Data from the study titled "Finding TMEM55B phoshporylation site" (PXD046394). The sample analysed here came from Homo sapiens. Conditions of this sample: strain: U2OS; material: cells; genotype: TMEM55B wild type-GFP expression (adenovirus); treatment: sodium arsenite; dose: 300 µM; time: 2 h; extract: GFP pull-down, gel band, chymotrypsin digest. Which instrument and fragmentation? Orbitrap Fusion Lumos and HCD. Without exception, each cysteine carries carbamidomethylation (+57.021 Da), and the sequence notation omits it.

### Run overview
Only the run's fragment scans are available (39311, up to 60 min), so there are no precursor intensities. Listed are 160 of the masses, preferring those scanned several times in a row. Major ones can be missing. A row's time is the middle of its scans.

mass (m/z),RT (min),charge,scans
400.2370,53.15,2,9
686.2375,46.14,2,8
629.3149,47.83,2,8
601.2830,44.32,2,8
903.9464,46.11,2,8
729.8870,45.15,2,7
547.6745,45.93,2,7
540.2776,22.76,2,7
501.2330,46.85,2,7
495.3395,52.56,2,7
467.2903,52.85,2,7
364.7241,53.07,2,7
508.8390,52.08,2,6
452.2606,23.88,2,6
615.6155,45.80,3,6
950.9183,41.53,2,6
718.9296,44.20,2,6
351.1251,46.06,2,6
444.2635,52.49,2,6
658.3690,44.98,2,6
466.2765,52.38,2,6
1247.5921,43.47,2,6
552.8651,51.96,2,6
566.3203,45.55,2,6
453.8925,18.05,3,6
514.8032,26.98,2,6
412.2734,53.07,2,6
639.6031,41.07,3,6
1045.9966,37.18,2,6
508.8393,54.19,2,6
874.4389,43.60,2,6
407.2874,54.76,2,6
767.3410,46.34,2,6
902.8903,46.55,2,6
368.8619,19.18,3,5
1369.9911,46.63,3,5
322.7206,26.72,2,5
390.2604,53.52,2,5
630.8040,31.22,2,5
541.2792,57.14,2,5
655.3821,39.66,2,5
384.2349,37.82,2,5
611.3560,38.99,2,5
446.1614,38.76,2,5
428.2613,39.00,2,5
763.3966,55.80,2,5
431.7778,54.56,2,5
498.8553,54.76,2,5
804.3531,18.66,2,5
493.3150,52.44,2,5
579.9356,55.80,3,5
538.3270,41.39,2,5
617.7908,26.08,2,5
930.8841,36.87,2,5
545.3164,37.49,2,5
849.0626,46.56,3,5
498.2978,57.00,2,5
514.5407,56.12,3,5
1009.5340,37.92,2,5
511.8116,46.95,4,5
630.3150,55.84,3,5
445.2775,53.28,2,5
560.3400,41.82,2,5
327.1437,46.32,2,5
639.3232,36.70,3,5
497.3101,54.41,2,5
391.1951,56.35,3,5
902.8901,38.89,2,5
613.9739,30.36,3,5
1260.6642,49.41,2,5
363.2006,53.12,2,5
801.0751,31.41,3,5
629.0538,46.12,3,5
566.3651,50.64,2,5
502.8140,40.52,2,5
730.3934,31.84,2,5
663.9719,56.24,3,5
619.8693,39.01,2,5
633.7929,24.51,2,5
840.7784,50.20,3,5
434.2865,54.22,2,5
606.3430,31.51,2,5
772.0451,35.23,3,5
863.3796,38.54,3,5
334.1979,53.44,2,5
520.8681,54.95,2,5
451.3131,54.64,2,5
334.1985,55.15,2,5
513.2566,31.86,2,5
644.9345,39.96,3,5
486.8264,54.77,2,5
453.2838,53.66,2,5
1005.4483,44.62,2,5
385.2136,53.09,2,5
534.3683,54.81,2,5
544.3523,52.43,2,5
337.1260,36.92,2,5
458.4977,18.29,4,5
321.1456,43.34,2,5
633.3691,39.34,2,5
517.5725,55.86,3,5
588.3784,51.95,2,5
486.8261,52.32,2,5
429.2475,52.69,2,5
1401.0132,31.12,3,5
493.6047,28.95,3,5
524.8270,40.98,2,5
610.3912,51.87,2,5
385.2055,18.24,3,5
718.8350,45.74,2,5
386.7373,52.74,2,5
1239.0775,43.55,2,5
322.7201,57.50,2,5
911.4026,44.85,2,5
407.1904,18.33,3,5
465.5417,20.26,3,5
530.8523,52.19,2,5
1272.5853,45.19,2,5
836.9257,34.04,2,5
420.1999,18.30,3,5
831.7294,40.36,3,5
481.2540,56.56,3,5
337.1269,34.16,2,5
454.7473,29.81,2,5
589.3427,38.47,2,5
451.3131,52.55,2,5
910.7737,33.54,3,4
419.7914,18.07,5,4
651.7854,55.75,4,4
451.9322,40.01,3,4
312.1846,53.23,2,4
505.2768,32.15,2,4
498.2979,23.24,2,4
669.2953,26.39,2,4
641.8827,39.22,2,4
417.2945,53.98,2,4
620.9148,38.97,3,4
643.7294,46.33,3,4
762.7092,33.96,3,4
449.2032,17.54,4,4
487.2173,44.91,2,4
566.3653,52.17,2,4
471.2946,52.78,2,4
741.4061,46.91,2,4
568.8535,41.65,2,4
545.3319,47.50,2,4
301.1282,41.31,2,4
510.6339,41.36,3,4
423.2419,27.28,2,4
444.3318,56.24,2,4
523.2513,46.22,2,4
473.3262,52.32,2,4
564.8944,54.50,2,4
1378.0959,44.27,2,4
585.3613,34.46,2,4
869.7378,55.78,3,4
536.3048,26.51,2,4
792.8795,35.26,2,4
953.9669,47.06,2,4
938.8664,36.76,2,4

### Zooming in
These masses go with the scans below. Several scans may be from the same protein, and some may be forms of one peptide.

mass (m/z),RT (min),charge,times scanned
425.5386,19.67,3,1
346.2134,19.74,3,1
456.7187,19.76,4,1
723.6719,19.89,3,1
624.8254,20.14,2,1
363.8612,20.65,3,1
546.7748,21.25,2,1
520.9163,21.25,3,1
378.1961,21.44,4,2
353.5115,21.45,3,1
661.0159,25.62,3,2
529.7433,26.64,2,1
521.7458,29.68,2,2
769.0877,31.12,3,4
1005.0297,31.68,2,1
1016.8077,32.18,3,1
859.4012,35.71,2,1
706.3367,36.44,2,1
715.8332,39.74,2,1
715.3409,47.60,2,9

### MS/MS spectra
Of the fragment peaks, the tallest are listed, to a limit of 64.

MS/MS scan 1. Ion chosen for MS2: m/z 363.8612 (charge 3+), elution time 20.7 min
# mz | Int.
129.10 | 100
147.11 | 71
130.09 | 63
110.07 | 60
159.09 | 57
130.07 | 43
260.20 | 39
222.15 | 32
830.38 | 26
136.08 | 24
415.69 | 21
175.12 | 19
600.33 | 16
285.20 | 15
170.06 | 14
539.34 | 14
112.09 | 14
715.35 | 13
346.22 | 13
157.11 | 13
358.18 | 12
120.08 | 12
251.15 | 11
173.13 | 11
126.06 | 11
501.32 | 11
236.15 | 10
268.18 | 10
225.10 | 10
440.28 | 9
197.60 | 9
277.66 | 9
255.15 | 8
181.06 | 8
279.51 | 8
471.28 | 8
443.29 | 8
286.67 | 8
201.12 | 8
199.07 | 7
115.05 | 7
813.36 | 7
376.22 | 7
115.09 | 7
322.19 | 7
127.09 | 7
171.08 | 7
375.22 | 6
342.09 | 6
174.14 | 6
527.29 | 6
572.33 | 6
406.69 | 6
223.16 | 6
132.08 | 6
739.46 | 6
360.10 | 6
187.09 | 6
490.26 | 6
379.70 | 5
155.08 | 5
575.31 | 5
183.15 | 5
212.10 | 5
Fragment ions:
m/z 112.09: imm R-17
m/z 129.10: y1-18
m/z 130.09: y1-17
m/z 147.11: y1
m/z 159.09: imm W
m/z 236.15: b3^2
m/z 260.20: y2
m/z 268.18: b2-17
m/z 285.20: b2
m/z 342.09: EDD-18 internal
m/z 358.18: b5^2
m/z 360.10: EDD internal
m/z 375.22: y3
m/z 406.69: b6-18^2
m/z 415.69: b6^2
m/z 443.29: a3
m/z 471.28: b3
m/z 490.26: y4
m/z 572.33: a4
m/z 600.33: b4
m/z 715.35: b5
m/z 813.36: b6-17
m/z 830.38: b6
Interpretation: RKWEDDLK - high, 99%
Source protein: Protein phosphatase 1 regulatory subunit 12A (PPP1R12A, O14974)

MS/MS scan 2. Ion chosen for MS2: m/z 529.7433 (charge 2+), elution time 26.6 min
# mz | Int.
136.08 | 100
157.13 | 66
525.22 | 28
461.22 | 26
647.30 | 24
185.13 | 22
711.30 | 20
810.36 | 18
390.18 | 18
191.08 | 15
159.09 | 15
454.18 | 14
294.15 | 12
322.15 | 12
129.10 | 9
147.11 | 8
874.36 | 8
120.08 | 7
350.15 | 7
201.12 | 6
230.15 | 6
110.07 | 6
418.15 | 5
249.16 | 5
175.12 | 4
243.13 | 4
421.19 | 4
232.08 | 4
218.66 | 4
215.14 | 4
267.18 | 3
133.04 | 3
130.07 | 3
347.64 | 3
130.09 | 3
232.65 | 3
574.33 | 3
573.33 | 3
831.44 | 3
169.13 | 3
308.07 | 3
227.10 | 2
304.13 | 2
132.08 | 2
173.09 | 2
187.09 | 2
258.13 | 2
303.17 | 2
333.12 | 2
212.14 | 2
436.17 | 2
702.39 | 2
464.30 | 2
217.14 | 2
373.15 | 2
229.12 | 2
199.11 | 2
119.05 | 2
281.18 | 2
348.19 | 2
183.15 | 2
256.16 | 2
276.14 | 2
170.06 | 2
Fragment ions:
m/z 129.10: y1-18
m/z 130.09: y1-17
m/z 133.04: imm C(cam)
m/z 136.08: imm Y
m/z 147.11: y1
m/z 157.13: a2
m/z 159.09: imm W
m/z 185.13: b2
m/z 230.15: y2-64
m/z 232.08: AC internal
m/z 258.13: WA internal
m/z 276.14: y2-18
m/z 294.15: y2
m/z 308.07: CM(+15.99) internal
m/z 322.15: YW-28 internal
m/z 347.64: y5-17^2
m/z 348.19: b3
m/z 350.15: YW internal
m/z 390.18: y3-64
m/z 418.15: WAC internal
m/z 421.19: YWA internal
m/z 436.17: y3-18
m/z 454.18: y3
m/z 461.22: y4-64
m/z 525.22: y4
m/z 647.30: y5-64
m/z 711.30: y5
m/z 810.36: y6-64
m/z 874.36: y6
Interpretation: ALYWACM(+15.99)K - high, 99%
Source protein: Type 1 phosphatidylinositol 4,5-bisphosphate 4-phosphatase (PIP4P1, Q86T03)

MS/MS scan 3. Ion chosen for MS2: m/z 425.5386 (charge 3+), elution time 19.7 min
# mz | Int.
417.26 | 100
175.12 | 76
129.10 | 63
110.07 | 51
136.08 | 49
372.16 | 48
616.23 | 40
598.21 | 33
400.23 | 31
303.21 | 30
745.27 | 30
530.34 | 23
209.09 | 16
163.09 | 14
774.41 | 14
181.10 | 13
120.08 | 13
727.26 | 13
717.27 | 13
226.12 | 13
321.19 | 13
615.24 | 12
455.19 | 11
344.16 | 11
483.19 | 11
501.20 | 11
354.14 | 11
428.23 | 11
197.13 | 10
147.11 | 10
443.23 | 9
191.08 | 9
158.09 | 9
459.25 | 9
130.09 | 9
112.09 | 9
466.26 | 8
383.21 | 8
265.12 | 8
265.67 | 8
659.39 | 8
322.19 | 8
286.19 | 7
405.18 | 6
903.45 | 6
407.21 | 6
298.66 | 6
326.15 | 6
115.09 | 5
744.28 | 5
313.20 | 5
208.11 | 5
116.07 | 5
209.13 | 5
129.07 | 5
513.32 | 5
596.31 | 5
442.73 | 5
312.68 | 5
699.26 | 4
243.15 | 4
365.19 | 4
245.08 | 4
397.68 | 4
Fragment ions:
m/z 110.07: imm H
m/z 112.09: imm R-17
m/z 129.10: y1-18
m/z 130.09: y1-17
m/z 136.08: imm Y
m/z 147.11: y1
m/z 208.11: b2-18
m/z 209.09: b2-17
m/z 226.12: b2
m/z 286.19: y2-17
m/z 303.21: y2
m/z 372.16: b3-17
m/z 400.23: y4-17
m/z 417.26: y4
Interpretation: QPYAHM(+15.99)NGGRK - very low, 35%
Source protein: Insulin-like growth factor 1 receptor (IGF1R, P08069), if the peptide is right

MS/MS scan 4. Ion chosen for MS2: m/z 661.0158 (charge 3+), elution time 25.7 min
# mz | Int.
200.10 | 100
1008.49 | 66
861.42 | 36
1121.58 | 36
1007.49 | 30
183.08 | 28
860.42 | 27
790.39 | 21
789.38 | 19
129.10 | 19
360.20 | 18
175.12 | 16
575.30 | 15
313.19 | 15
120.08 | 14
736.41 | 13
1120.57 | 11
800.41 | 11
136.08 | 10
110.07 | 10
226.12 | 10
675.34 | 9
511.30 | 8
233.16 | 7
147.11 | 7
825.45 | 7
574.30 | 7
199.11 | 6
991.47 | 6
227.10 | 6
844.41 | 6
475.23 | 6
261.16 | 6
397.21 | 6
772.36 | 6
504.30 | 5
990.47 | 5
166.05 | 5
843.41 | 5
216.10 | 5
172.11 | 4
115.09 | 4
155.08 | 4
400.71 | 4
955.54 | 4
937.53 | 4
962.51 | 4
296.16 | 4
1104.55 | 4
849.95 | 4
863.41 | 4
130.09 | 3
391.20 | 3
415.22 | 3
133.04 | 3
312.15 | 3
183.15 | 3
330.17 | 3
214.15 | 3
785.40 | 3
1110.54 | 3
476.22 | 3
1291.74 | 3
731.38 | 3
Fragment ions:
m/z 110.07: imm H
m/z 175.12: y1
m/z 400.71: y7^2
m/z 504.30: b5
m/z 511.30: y5-64
m/z 575.30: y5
m/z 736.41: y7-64
m/z 800.41: y7
m/z 937.53: b10-18
m/z 955.54: b10
m/z 962.51: y9-64
m/z 1008.49: y9-18
Interpretation: LGPVHPGPLSPEPQPM(+15.99)GVR - low, 60%
Source protein: Type 1 phosphatidylinositol 4,5-bisphosphate 4-phosphatase (PIP4P1, Q86T03), if the peptide is right

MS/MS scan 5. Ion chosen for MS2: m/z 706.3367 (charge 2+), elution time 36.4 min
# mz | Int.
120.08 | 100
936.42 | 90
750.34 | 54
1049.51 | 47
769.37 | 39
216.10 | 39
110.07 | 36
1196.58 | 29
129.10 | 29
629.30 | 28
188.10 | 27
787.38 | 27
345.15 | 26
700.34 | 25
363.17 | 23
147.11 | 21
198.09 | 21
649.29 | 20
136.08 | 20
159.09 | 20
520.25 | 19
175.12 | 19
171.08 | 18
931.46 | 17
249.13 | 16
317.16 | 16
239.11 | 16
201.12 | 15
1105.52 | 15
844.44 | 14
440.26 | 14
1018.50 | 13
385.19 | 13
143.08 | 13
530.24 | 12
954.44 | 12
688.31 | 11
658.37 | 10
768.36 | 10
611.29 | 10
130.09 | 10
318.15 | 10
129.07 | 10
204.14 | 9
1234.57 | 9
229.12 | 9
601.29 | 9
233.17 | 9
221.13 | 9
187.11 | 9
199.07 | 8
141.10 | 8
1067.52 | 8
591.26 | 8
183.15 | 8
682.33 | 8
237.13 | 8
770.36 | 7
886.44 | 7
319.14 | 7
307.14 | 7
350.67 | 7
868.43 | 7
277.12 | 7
Fragment ions: none made
Interpretation: no peptide assigned

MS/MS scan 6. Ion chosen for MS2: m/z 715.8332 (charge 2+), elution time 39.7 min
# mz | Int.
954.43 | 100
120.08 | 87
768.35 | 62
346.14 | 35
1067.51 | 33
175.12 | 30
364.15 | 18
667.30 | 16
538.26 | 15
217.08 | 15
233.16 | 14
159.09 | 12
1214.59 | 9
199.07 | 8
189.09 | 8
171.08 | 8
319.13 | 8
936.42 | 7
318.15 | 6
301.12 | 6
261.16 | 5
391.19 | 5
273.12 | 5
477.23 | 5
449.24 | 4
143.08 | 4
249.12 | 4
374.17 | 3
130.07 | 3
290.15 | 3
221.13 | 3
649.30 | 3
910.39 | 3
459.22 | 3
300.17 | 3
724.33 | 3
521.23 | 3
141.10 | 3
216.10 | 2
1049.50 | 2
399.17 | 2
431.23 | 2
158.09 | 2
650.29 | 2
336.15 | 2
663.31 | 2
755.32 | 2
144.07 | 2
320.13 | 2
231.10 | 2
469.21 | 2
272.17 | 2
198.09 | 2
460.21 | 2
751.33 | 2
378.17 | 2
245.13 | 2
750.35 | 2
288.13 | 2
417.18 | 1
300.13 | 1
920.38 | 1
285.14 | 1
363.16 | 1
Fragment ions:
m/z 120.08: imm F
m/z 158.09: y1-17
m/z 159.09: imm W
m/z 175.12: y1
m/z 189.09: a2
m/z 199.07: b2-18
m/z 217.08: b2
m/z 221.13: TF-28 internal
m/z 231.10: TE internal
m/z 233.16: FL-28 internal
m/z 249.12: TF internal
m/z 261.16: FL internal
m/z 272.17: LW-28 internal
m/z 273.12: y2-17
m/z 288.13: WT internal
m/z 290.15: y2
m/z 300.17: LW internal
m/z 336.15: a3
m/z 346.14: b3-18
m/z 364.15: b3
m/z 374.17: y3-17
m/z 378.17: TEF internal
m/z 391.19: y3
m/z 399.17: WTE-18 internal
m/z 417.18: WTE internal
m/z 449.24: a4
m/z 459.22: b4-18
m/z 460.21: b4-17
m/z 469.21: y7-17^2
m/z 477.23: b4
m/z 521.23: y4-17
m/z 538.26: y4
m/z 649.30: y5-18
m/z 663.31: b5
m/z 667.30: y5
m/z 750.35: y6-18
m/z 751.33: y6-17
m/z 768.35: y6
m/z 936.42: y7-18
m/z 954.43: y7
m/z 1049.50: y8-18
m/z 1067.51: y8
m/z 1214.59: y9
Interpretation: N(+0.98)TFLWTEFTDR - high, 99%
Source protein: Type 1 phosphatidylinositol 4,5-bisphosphate 4-phosphatase (PIP4P1, Q86T03)

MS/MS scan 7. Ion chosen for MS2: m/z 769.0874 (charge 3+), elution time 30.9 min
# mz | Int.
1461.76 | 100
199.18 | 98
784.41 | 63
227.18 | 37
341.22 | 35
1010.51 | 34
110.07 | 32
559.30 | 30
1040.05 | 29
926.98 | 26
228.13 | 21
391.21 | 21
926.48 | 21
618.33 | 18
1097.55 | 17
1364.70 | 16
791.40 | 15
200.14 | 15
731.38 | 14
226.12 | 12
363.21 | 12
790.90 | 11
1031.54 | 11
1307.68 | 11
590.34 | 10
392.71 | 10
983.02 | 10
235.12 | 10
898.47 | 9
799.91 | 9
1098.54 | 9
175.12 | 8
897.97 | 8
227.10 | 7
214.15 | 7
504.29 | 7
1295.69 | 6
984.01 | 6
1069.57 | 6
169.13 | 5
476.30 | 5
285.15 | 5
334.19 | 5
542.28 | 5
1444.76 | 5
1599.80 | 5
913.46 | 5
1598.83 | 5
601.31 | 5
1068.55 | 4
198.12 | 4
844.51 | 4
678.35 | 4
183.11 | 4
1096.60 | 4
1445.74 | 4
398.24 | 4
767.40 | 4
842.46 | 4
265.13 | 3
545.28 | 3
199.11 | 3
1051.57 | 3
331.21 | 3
Fragment ions:
m/z 110.07: imm H
m/z 175.12: y1
m/z 198.12: PQ-28 internal
m/z 199.11: PE-28 internal
m/z 199.18: a2
m/z 200.14: IN-28 internal
m/z 226.12: PQ internal
m/z 227.10: PE internal
m/z 227.18: b2
m/z 228.13: IN internal
m/z 235.12: HP internal
m/z 285.15: NLG internal
m/z 331.21: y3
m/z 334.19: PVH internal
m/z 341.22: b3
m/z 391.21: GPVH internal
m/z 392.71: y7^2
m/z 398.24: INLG internal
m/z 542.28: y5-17
m/z 559.30: y5
m/z 731.38: y14^2
m/z 784.41: y7
m/z 790.90: y15-18^2
m/z 791.40: y15-17^2
m/z 799.91: y15^2
m/z 844.51: b8
m/z 897.97: y17^2
m/z 898.47: y17^2 iso1
m/z 913.46: y8
m/z 926.48: y18^2
m/z 926.98: y18^2 iso1
m/z 983.02: y19^2
m/z 1010.51: y9
m/z 1031.54: y20-17^2
m/z 1040.05: y20^2
m/z 1096.60: y21^2
m/z 1097.55: y10
m/z 1307.68: y12
m/z 1364.70: y13
m/z 1461.76: y14
Interpretation: IINLGPVHPGPLSPEPQPMGVR - high, 99%
Source protein: Type 1 phosphatidylinositol 4,5-bisphosphate 4-phosphatase (PIP4P1, Q86T03)

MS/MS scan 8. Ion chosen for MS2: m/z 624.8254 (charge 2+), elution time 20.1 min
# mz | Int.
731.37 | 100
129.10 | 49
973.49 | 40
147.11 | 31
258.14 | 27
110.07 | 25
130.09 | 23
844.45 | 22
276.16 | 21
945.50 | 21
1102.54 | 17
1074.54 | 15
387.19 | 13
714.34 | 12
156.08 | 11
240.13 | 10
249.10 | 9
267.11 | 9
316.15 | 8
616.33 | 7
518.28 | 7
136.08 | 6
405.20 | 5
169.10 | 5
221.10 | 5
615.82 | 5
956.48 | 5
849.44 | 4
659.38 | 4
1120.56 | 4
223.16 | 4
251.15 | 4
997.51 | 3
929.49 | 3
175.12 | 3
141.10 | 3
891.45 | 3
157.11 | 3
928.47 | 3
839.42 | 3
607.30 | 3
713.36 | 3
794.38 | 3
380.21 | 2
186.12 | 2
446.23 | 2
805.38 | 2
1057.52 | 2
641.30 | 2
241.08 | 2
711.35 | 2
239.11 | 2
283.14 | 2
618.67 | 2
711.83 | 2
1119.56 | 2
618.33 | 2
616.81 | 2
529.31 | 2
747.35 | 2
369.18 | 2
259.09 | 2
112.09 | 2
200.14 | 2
Fragment ions:
m/z 112.09: imm R-17
m/z 129.10: y1-18
m/z 130.09: y1-17
m/z 147.11: y1
m/z 241.08: EE-18 internal
m/z 258.14: y2-18
m/z 259.09: EE internal
m/z 276.16: y2
m/z 316.15: SDI internal
m/z 387.19: y3-18
m/z 405.20: y3
m/z 518.28: y4
m/z 529.31: b5
m/z 615.82: prec-18^2
m/z 713.36: b7-18
m/z 714.34: b7-17
m/z 731.37: b7
m/z 844.45: b8
m/z 945.50: a9
m/z 956.48: b9-17
m/z 973.49: b9
m/z 1074.54: a10
m/z 1102.54: b10
Interpretation: RLASTSDIEEK - high, 99%
Source protein: Protein phosphatase 1 regulatory subunit 12A (PPP1R12A, O14974)

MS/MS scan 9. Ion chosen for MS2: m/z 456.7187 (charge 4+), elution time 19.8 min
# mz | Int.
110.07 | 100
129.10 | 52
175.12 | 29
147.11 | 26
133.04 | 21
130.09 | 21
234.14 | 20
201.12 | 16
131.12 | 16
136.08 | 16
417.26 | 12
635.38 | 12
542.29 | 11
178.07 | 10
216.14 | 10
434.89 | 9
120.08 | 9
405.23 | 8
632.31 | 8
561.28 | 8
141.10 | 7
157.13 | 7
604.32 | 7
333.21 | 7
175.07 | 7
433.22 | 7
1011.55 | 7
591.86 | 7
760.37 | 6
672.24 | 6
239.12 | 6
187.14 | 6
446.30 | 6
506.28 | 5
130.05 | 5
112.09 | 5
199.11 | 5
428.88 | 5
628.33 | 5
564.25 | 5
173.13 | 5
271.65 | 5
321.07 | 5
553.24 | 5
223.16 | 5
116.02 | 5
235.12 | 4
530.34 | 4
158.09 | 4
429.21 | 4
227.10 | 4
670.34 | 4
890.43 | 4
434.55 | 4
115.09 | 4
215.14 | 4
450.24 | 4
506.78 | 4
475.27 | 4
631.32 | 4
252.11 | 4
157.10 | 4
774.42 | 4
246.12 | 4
Fragment ions:
m/z 110.07: imm H
m/z 129.10: y1-18
m/z 130.09: y1-17
m/z 133.04: imm C(cam)
m/z 147.11: y1
m/z 215.14: y4-17^2
m/z 216.14: y2-18
m/z 234.14: y2
m/z 246.12: a2
m/z 333.21: y3
m/z 446.30: y4
m/z 506.28: y9^2
m/z 1011.55: y9
Interpretation: LCCQNHPETHTLVSK - fairly high, 90%
Source protein: NFX1-type zinc finger-containing protein 1 (ZNFX1, Q9P2E3)

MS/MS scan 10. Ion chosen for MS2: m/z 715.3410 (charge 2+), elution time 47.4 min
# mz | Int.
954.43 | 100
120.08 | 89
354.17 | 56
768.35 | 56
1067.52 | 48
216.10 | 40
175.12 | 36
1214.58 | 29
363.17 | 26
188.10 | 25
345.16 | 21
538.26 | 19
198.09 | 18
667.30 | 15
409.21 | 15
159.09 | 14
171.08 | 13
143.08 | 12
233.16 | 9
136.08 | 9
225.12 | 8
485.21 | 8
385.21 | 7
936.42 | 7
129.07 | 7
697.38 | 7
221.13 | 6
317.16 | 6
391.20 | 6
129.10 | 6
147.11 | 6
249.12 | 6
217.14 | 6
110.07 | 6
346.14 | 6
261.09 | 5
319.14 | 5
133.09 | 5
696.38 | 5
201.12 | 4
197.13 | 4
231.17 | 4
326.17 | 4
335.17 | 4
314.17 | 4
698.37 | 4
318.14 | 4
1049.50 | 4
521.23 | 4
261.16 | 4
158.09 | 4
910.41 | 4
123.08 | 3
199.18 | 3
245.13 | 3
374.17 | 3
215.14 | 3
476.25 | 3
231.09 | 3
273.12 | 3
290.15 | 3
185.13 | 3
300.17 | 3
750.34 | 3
Against scan 6, this peptide measures about 0.98 Da lighter. Recurring here: scan 6's y2, y3, y4, y5, y6, y7, y8 and y9. Shifted by that mass: that scan's b2 to 216.10, b3 to 363.17, b4 to 476.25.
Fragment ions:
m/z 120.08: imm F
m/z 158.09: y1-17
m/z 159.09: imm W
m/z 175.12: y1
m/z 188.10: a2
m/z 198.09: b2-18
m/z 216.10: b2
m/z 221.13: TF-28 internal
m/z 233.16: FL-28 internal
m/z 249.12: TF internal
m/z 261.16: FL internal
m/z 273.12: y2-17
m/z 290.15: y2
m/z 300.17: LW internal
m/z 335.17: a3
m/z 345.16: b3-18
m/z 363.17: b3
m/z 374.17: y3-17
m/z 391.20: y3
m/z 476.25: b4
m/z 521.23: y4-17
m/z 538.26: y4
m/z 667.30: y5
m/z 750.34: y6-18
m/z 768.35: y6
m/z 936.42: y7-18
m/z 954.43: y7
m/z 1049.50: y8-18
m/z 1067.52: y8
m/z 1214.58: y9
Interpretation: NTFLWTEFTDR - high, 99%
Source protein: Type 1 phosphatidylinositol 4,5-bisphosphate 4-phosphatase (PIP4P1, Q86T03)

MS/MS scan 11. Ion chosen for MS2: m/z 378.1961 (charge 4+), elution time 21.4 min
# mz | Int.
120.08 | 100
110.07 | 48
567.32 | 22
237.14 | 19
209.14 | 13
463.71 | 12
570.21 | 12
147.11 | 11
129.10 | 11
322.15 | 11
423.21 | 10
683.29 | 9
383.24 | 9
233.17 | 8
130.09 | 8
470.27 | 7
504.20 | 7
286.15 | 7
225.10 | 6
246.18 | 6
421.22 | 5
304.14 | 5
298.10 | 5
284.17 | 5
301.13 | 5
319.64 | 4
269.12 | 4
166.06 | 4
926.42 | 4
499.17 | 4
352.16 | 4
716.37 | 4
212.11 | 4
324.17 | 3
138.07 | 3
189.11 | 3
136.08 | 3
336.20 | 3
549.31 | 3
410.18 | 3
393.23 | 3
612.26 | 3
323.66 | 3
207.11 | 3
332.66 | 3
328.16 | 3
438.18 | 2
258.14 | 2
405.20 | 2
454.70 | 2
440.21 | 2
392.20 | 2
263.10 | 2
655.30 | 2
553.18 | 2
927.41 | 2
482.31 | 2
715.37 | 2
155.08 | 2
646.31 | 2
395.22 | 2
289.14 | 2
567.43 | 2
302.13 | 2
Fragment ions:
m/z 110.07: imm H
m/z 120.08: imm F
m/z 129.10: y1-18
m/z 130.09: y1-17
m/z 147.11: y1
m/z 209.14: HV-28 internal
m/z 225.10: HS internal
m/z 233.17: a2
m/z 237.14: HV internal
m/z 246.18: y2
m/z 284.17: y5^2
m/z 298.10: CH internal
m/z 304.14: PSH-18 internal
m/z 322.15: PSH internal
m/z 324.17: SHV internal
m/z 383.24: y3
m/z 463.71: b8-17^2
m/z 470.27: y4
m/z 499.17: CHSN internal
m/z 549.31: y5-18
m/z 567.32: y5
m/z 926.42: b8-17
Interpretation: FLCHSNALPSHVK - fairly high, 90%
Source protein: NEDD4-like E3 ubiquitin-protein ligase WWP2 (WWP2, O00308)

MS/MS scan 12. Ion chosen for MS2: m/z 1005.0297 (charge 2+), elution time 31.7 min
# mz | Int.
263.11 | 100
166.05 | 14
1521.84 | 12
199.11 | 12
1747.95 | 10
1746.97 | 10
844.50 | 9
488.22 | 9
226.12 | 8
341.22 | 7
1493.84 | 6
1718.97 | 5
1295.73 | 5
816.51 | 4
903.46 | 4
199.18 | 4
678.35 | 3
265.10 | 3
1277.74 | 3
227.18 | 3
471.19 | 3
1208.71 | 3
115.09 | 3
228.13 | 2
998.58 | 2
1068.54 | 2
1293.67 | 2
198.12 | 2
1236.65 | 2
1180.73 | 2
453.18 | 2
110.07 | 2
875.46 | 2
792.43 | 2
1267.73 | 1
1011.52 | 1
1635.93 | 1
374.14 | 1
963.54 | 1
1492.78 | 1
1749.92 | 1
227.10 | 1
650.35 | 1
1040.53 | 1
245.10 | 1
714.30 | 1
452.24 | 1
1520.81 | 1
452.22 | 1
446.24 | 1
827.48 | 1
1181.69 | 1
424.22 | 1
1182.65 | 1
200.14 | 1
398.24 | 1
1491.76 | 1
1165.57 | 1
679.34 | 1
Against scan 7, the neutral mass is about 296.20 Da lighter. Recurring here: that scan's b2, b3 and b8. Moved by the same mass: scan 7's y5 to 263.11 (y2 here), y7 to 488.22 (y4 here), y14 to 1165.57 (y11 here).
Fragment ions:
m/z 110.07: imm H
m/z 166.05: y1
m/z 198.12: PQ-28 internal
m/z 199.11: y2-64
m/z 199.18: a2
m/z 200.14: IN-28 internal
m/z 226.12: PQ internal
m/z 227.18: b2
m/z 228.13: IN internal
m/z 245.10: y2-18
m/z 263.11: y2
m/z 341.22: b3
m/z 374.14: y3-17
m/z 398.24: INLG internal
m/z 424.22: y4-64
m/z 471.19: y4-17
m/z 488.22: y4
m/z 816.51: a8
m/z 827.48: b8-17
m/z 844.50: b8
m/z 998.58: b10
m/z 1165.57: y11
m/z 1180.73: a12
m/z 1208.71: b12
m/z 1277.74: b13-18
m/z 1491.76: y15-64
m/z 1493.84: a15
m/z 1521.84: b15
m/z 1718.97: a17
m/z 1746.97: b17
Interpretation: IINLGPVHPGPLSPEPQPM(+15.99) - high, 99%
Source protein: Type 1 phosphatidylinositol 4,5-bisphosphate 4-phosphatase (PIP4P1, Q86T03)

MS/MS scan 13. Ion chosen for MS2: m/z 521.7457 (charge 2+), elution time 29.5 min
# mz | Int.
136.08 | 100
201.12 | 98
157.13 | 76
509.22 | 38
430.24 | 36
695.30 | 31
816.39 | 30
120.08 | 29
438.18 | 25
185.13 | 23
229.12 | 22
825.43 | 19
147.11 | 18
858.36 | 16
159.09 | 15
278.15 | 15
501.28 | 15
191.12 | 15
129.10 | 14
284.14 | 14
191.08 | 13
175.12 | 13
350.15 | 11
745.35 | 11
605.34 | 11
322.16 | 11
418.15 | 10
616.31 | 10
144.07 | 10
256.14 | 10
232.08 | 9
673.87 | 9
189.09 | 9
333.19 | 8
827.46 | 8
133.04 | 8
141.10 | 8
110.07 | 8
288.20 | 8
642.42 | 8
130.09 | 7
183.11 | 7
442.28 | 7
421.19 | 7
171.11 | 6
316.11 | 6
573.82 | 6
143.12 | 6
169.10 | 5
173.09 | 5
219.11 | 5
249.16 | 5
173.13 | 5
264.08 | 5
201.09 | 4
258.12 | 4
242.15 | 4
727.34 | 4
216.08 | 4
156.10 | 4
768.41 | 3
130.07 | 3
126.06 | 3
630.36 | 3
Relative to scan 2, this peptide measures about 16.00 Da lighter. Recurring here: that scan's b2 and y1. Moved by the same mass: scan 2's y2 to 278.15, y3 to 438.18, y4 to 509.22, y5 to 695.30, y6 to 858.36.
Fragment ions:
m/z 129.10: y1-18
m/z 130.09: y1-17
m/z 133.04: imm C(cam)
m/z 136.08: imm Y
m/z 147.11: y1
m/z 157.13: a2
m/z 159.09: imm W
m/z 185.13: b2
m/z 278.15: y2
m/z 418.15: WAC internal
m/z 421.19: YWA internal
m/z 438.18: y3
m/z 509.22: y4
m/z 695.30: y5
m/z 858.36: y6
Interpretation: ALYWACMK - high, 99%
Source protein: Type 1 phosphatidylinositol 4,5-bisphosphate 4-phosphatase (PIP4P1, Q86T03)
Likely interfering peptide: AFGYYGPLR, 2+, precursor 522.27. Ions: y1 175.12, b2 219.11, y2 288.20, y4 442.28, y5 605.34, y6 768.41, y7 825.43

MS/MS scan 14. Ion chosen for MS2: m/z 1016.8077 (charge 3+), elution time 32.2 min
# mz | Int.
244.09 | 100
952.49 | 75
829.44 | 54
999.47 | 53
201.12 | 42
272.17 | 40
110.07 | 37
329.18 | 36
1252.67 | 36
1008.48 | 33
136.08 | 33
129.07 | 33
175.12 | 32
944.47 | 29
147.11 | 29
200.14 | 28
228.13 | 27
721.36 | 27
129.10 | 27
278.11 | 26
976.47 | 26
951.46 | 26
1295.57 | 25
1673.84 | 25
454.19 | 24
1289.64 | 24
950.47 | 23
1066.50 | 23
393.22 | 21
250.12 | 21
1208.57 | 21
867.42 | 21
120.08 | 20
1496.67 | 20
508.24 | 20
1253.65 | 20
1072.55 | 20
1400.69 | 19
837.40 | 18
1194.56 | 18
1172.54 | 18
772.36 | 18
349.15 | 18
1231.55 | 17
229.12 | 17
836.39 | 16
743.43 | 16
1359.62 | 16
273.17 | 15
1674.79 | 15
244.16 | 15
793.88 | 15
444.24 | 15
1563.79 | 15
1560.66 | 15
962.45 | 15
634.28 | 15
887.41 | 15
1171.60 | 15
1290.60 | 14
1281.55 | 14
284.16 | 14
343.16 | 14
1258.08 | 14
Fragment ions:
m/z 110.07: imm H
m/z 129.07: b2
m/z 129.10: y1-18
m/z 136.08: imm Y
m/z 147.11: y1
m/z 244.09: b3
m/z 349.15: NYA internal
m/z 393.22: y3
m/z 444.24: y4-64
m/z 454.19: b5-17
m/z 508.24: y4
m/z 634.28: b6
m/z 721.36: y6
m/z 836.39: y7
m/z 837.40: y14^2
m/z 887.41: y8-64
m/z 999.47: y18-18^2
m/z 1008.48: y18^2
m/z 1172.54: y21^2
m/z 1295.57: y11
m/z 1359.62: y12-64
m/z 1496.67: y13-64
m/z 1560.66: y13
Interpretation: GADINYANVDGLTALHQACIDDNVDM(+15.99)VK - fairly high, 90%
Source protein: Protein phosphatase 1 regulatory subunit 12A (PPP1R12A, O14974)

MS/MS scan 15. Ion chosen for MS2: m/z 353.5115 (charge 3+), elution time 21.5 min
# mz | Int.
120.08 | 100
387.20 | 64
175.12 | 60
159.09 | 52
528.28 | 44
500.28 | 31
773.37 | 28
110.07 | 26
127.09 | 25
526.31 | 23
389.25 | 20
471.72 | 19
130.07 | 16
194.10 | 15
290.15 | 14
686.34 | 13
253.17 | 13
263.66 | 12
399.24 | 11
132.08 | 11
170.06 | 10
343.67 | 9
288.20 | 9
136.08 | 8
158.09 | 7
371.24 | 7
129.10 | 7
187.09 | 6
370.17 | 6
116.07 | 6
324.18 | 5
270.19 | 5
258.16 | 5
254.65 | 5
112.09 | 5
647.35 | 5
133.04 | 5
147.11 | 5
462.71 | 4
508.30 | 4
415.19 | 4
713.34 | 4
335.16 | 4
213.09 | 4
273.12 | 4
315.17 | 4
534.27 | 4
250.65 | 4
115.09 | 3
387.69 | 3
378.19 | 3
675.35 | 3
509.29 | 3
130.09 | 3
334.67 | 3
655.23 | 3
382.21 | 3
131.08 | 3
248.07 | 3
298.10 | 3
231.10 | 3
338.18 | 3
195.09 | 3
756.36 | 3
Fragment ions:
m/z 110.07: imm H
m/z 112.09: imm R-17
m/z 133.04: imm C(cam)
m/z 158.09: y1-17
m/z 159.09: imm W
m/z 175.12: y1
m/z 248.07: SC internal
m/z 254.65: y4-18^2
m/z 258.16: a2
m/z 263.66: y4^2
m/z 270.19: y2-18
m/z 288.20: y2
m/z 298.10: CH internal
m/z 334.67: y5-18^2
m/z 335.16: y5-17^2
m/z 343.67: y5^2
m/z 371.24: y3-18
m/z 378.19: y6-18^2
m/z 389.25: y3
m/z 471.72: y7-17^2
m/z 508.30: y4-18
m/z 526.31: y4
m/z 686.34: y5
m/z 773.37: y6
Interpretation: VWSCHTLR - high, 99%
Source protein: NEDD4-like E3 ubiquitin-protein ligase WWP2 (WWP2, O00308)

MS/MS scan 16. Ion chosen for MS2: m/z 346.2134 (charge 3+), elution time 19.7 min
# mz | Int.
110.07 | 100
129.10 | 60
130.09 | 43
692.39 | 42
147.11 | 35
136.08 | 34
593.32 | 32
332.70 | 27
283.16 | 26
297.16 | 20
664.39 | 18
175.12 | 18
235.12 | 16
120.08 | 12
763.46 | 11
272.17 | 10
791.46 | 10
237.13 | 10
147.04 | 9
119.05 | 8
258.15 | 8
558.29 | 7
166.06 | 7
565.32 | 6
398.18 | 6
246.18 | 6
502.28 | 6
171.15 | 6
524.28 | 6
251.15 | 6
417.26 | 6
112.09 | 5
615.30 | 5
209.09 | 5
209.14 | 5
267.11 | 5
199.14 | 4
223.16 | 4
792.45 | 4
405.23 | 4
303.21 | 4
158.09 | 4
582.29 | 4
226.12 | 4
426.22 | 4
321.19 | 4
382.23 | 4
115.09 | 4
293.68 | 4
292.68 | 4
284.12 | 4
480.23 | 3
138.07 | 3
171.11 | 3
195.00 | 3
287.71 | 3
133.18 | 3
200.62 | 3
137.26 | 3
Fragment ions:
m/z 110.07: imm H
m/z 112.09: imm R-17
m/z 129.10: y1-18
m/z 130.09: y1-17
m/z 147.11: y1
m/z 171.11: GL internal
m/z 171.15: VV-28 internal
m/z 199.14: VV internal
m/z 246.18: y2
m/z 297.16: b5^2
m/z 480.23: b4
m/z 565.32: a5
m/z 593.32: b5
m/z 664.39: a6
m/z 692.39: b6
m/z 763.46: a7
m/z 791.46: b7
Interpretation: HREGLVVVK - high, 99%
Source protein: Phosphoinositide 3-kinase regulatory subunit 4 (PIK3R4, Q99570)

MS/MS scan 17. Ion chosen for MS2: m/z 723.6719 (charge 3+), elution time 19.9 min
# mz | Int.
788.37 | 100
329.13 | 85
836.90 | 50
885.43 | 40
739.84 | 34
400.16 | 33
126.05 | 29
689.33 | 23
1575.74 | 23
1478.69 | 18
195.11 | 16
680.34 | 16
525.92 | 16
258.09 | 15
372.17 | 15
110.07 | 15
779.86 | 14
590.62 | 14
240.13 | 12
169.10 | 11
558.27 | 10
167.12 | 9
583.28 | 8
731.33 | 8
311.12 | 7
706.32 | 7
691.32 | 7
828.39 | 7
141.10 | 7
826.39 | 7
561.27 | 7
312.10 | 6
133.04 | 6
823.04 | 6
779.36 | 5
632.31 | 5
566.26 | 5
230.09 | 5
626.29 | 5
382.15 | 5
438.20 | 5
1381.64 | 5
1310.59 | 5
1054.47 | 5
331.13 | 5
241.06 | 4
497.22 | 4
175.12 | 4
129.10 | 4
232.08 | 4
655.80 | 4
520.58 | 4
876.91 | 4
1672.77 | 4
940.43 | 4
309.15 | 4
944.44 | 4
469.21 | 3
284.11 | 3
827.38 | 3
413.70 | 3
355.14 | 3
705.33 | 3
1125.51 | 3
Fragment ions: none made
Interpretation: unassigned

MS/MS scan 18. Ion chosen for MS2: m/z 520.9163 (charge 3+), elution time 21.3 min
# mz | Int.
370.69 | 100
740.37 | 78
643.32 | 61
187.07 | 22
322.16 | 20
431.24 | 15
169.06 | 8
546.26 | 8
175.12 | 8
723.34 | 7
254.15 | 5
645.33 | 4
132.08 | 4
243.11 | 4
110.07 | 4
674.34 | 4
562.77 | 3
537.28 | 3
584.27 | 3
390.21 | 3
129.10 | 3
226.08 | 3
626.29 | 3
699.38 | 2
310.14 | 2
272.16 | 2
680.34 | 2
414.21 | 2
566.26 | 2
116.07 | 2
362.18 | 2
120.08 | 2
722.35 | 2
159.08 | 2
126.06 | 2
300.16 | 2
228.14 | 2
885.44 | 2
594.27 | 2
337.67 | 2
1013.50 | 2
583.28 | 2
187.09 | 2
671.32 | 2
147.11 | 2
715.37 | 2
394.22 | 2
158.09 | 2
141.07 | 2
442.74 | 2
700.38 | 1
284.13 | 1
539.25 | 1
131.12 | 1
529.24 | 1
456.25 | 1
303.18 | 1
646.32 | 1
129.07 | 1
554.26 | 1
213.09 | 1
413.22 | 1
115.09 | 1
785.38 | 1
Fragment ions:
m/z 110.07: imm H
m/z 120.08: imm F
m/z 158.09: y1-17
m/z 175.12: y1
m/z 187.09: y3-17^2
m/z 226.08: b2-17
m/z 243.11: b2
m/z 303.18: y2
m/z 337.67: y5^2
m/z 390.21: y3
m/z 537.28: y4
m/z 539.25: y9^2
m/z 594.27: y10-18^2
m/z 674.34: y5
m/z 785.38: y6-17
m/z 885.44: y7-64
m/z 1013.50: y9-64
Interpretation: NQLQGAM(+15.99)QHFSQR - fairly high, 90%
Source protein: NEDD4-like E3 ubiquitin-protein ligase WWP2 (WWP2, O00308)
Likely interfering peptide: EGIPPDQQR, 2+, precursor 520.26. Ions: b2 187.07, b3 300.16, y3 431.24, y4 546.26, y5 643.32, y6 740.37

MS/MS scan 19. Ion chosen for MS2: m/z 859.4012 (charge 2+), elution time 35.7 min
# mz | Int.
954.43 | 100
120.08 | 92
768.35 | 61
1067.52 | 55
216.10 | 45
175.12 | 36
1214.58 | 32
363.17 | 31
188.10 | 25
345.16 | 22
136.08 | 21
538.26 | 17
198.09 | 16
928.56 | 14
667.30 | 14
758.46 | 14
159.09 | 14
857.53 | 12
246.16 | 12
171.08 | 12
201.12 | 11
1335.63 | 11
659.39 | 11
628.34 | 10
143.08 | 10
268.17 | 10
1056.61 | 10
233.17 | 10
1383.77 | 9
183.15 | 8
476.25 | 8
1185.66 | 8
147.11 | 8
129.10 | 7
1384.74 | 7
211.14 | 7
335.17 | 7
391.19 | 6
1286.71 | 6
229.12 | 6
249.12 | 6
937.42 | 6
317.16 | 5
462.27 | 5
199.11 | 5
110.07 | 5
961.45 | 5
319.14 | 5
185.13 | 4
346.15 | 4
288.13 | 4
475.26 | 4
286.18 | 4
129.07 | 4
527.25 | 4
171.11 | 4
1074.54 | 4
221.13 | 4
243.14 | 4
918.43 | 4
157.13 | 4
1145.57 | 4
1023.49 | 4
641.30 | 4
Compared with scan 10, this peptide measures about 288.12 Da heavier. Shared peaks include scan 10's y1, y3, y4, y5, y6, y7, y8 and y9.
Fragment ions:
m/z 120.08: imm F
m/z 159.09: imm W
m/z 175.12: y1
m/z 188.10: NT-28 internal
m/z 198.09: NT-18 internal
m/z 216.10: NT internal
m/z 221.13: TF-28 internal
m/z 249.12: TF internal
m/z 288.13: WT internal
m/z 345.16: NTF-18 internal
m/z 363.17: NTF internal
m/z 391.19: y3
m/z 476.25: NTFL internal
m/z 538.26: y4
m/z 667.30: y5
m/z 768.35: y6
m/z 954.43: y7
m/z 1067.52: y8
m/z 1214.58: y9
Interpretation: CKNTFLWTEFTDR - medium, 75% or KCNTFLWTEFTDR - very low, 25%
Two adjacent residues could be the other way round.
Source protein: Type 1 phosphatidylinositol 4,5-bisphosphate 4-phosphatase (PIP4P1, Q86T03), if the peptide is right

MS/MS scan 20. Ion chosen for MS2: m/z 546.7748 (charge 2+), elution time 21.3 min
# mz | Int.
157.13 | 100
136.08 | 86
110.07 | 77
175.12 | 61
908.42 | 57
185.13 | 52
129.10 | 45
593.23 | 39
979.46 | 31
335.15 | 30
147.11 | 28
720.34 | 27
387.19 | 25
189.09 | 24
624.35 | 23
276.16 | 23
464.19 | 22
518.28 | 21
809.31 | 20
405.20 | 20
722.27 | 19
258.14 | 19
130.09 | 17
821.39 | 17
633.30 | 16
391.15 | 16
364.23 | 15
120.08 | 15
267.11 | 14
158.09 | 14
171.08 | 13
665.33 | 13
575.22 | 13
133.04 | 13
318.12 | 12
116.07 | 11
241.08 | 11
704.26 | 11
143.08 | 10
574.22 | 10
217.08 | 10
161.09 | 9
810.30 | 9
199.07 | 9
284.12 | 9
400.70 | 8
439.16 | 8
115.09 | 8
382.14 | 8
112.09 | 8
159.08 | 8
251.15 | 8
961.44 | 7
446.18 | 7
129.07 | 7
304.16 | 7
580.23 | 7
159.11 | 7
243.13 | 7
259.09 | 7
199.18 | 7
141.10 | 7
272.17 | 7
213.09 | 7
Compared with scan 8, this peptide measures about 156.10 Da lighter. Shared peaks include that scan's y1, y2, y3 and y4.
Fragment ions:
m/z 129.10: y1-18
m/z 130.09: y1-17
m/z 147.11: y1
m/z 157.13: a2
m/z 185.13: b2
m/z 258.14: y2-18
m/z 276.16: y2
m/z 387.19: y3-18
m/z 391.15: STSD internal
m/z 405.20: y3
m/z 518.28: y4
m/z 633.30: y5
m/z 720.34: y6
m/z 821.39: y7
m/z 908.42: y8
m/z 961.44: y9-18
m/z 979.46: y9
Interpretation: LASTSDIEEK - high, 99%
Source protein: Protein phosphatase 1 regulatory subunit 12A (PPP1R12A, O14974)
Likely interfering peptide: IIHEDGYSEEECR, 3+, precursor 546.23. Ions: y1 175.12, y2 335.15, b3 364.23, y3 464.19, y4 593.23, b6 665.33, y6 809.31

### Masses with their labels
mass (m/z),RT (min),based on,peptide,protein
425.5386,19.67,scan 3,QPYAHM(+15.99)NGGRK (only a guess),"IGF1R, if the peptide is right"
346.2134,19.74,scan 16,HREGLVVVK,PIK3R4
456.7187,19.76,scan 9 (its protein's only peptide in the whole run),LCCQNHPETHTLVSK,ZNFX1 (rests on one peptide)
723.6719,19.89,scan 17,unknown,-
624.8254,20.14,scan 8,RLASTSDIEEK,PPP1R12A
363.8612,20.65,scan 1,RKWEDDLK,PPP1R12A
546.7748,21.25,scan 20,LASTSDIEEK,PPP1R12A
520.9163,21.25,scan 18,NQLQGAM(+15.99)QHFSQR,WWP2
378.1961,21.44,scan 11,FLCHSNALPSHVK,WWP2
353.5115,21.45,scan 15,VWSCHTLR,WWP2
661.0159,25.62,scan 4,LGPVHPGPLSPEPQPM(+15.99)GVR (uncertain),"PIP4P1, if the peptide is right"
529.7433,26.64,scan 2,ALYWACM(+15.99)K,PIP4P1
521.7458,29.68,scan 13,ALYWACMK,PIP4P1
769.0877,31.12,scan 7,IINLGPVHPGPLSPEPQPMGVR,PIP4P1
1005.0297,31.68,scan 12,IINLGPVHPGPLSPEPQPM(+15.99),PIP4P1
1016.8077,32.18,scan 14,GADINYANVDGLTALHQACIDDNVDM(+15.99)VK,PPP1R12A
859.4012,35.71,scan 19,CKNTFLWTEFTDR (uncertain),"PIP4P1, if the peptide is right"
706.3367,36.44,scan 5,unknown,-
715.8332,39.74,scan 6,N(+0.98)TFLWTEFTDR,PIP4P1
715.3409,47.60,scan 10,NTFLWTEFTDR,PIP4P1

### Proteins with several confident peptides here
- Scans 1, 8, 14 and 20: 4 peptides of Protein phosphatase 1 regulatory subunit 12A (PPP1R12A, O14974). These scans cover residues 63-90, 504-514 and 531-538 of its 1030 residues.
- Scans 2, 6, 7, 10, 12 and 13: 4 peptides of Type 1 phosphatidylinositol 4,5-bisphosphate 4-phosphatase (PIP4P1, Q86T03). These scans cover residues 150-171, 179-189 and 261-268 of its 277 residues. Scans 4 and 19 may belong here too.
- Scans 11, 15 and 18: 3 peptides of NEDD4-like E3 ubiquitin-protein ligase WWP2 (WWP2, O00308). These scans cover residues 85-92, 377-389 and 504-516 of its 870 residues.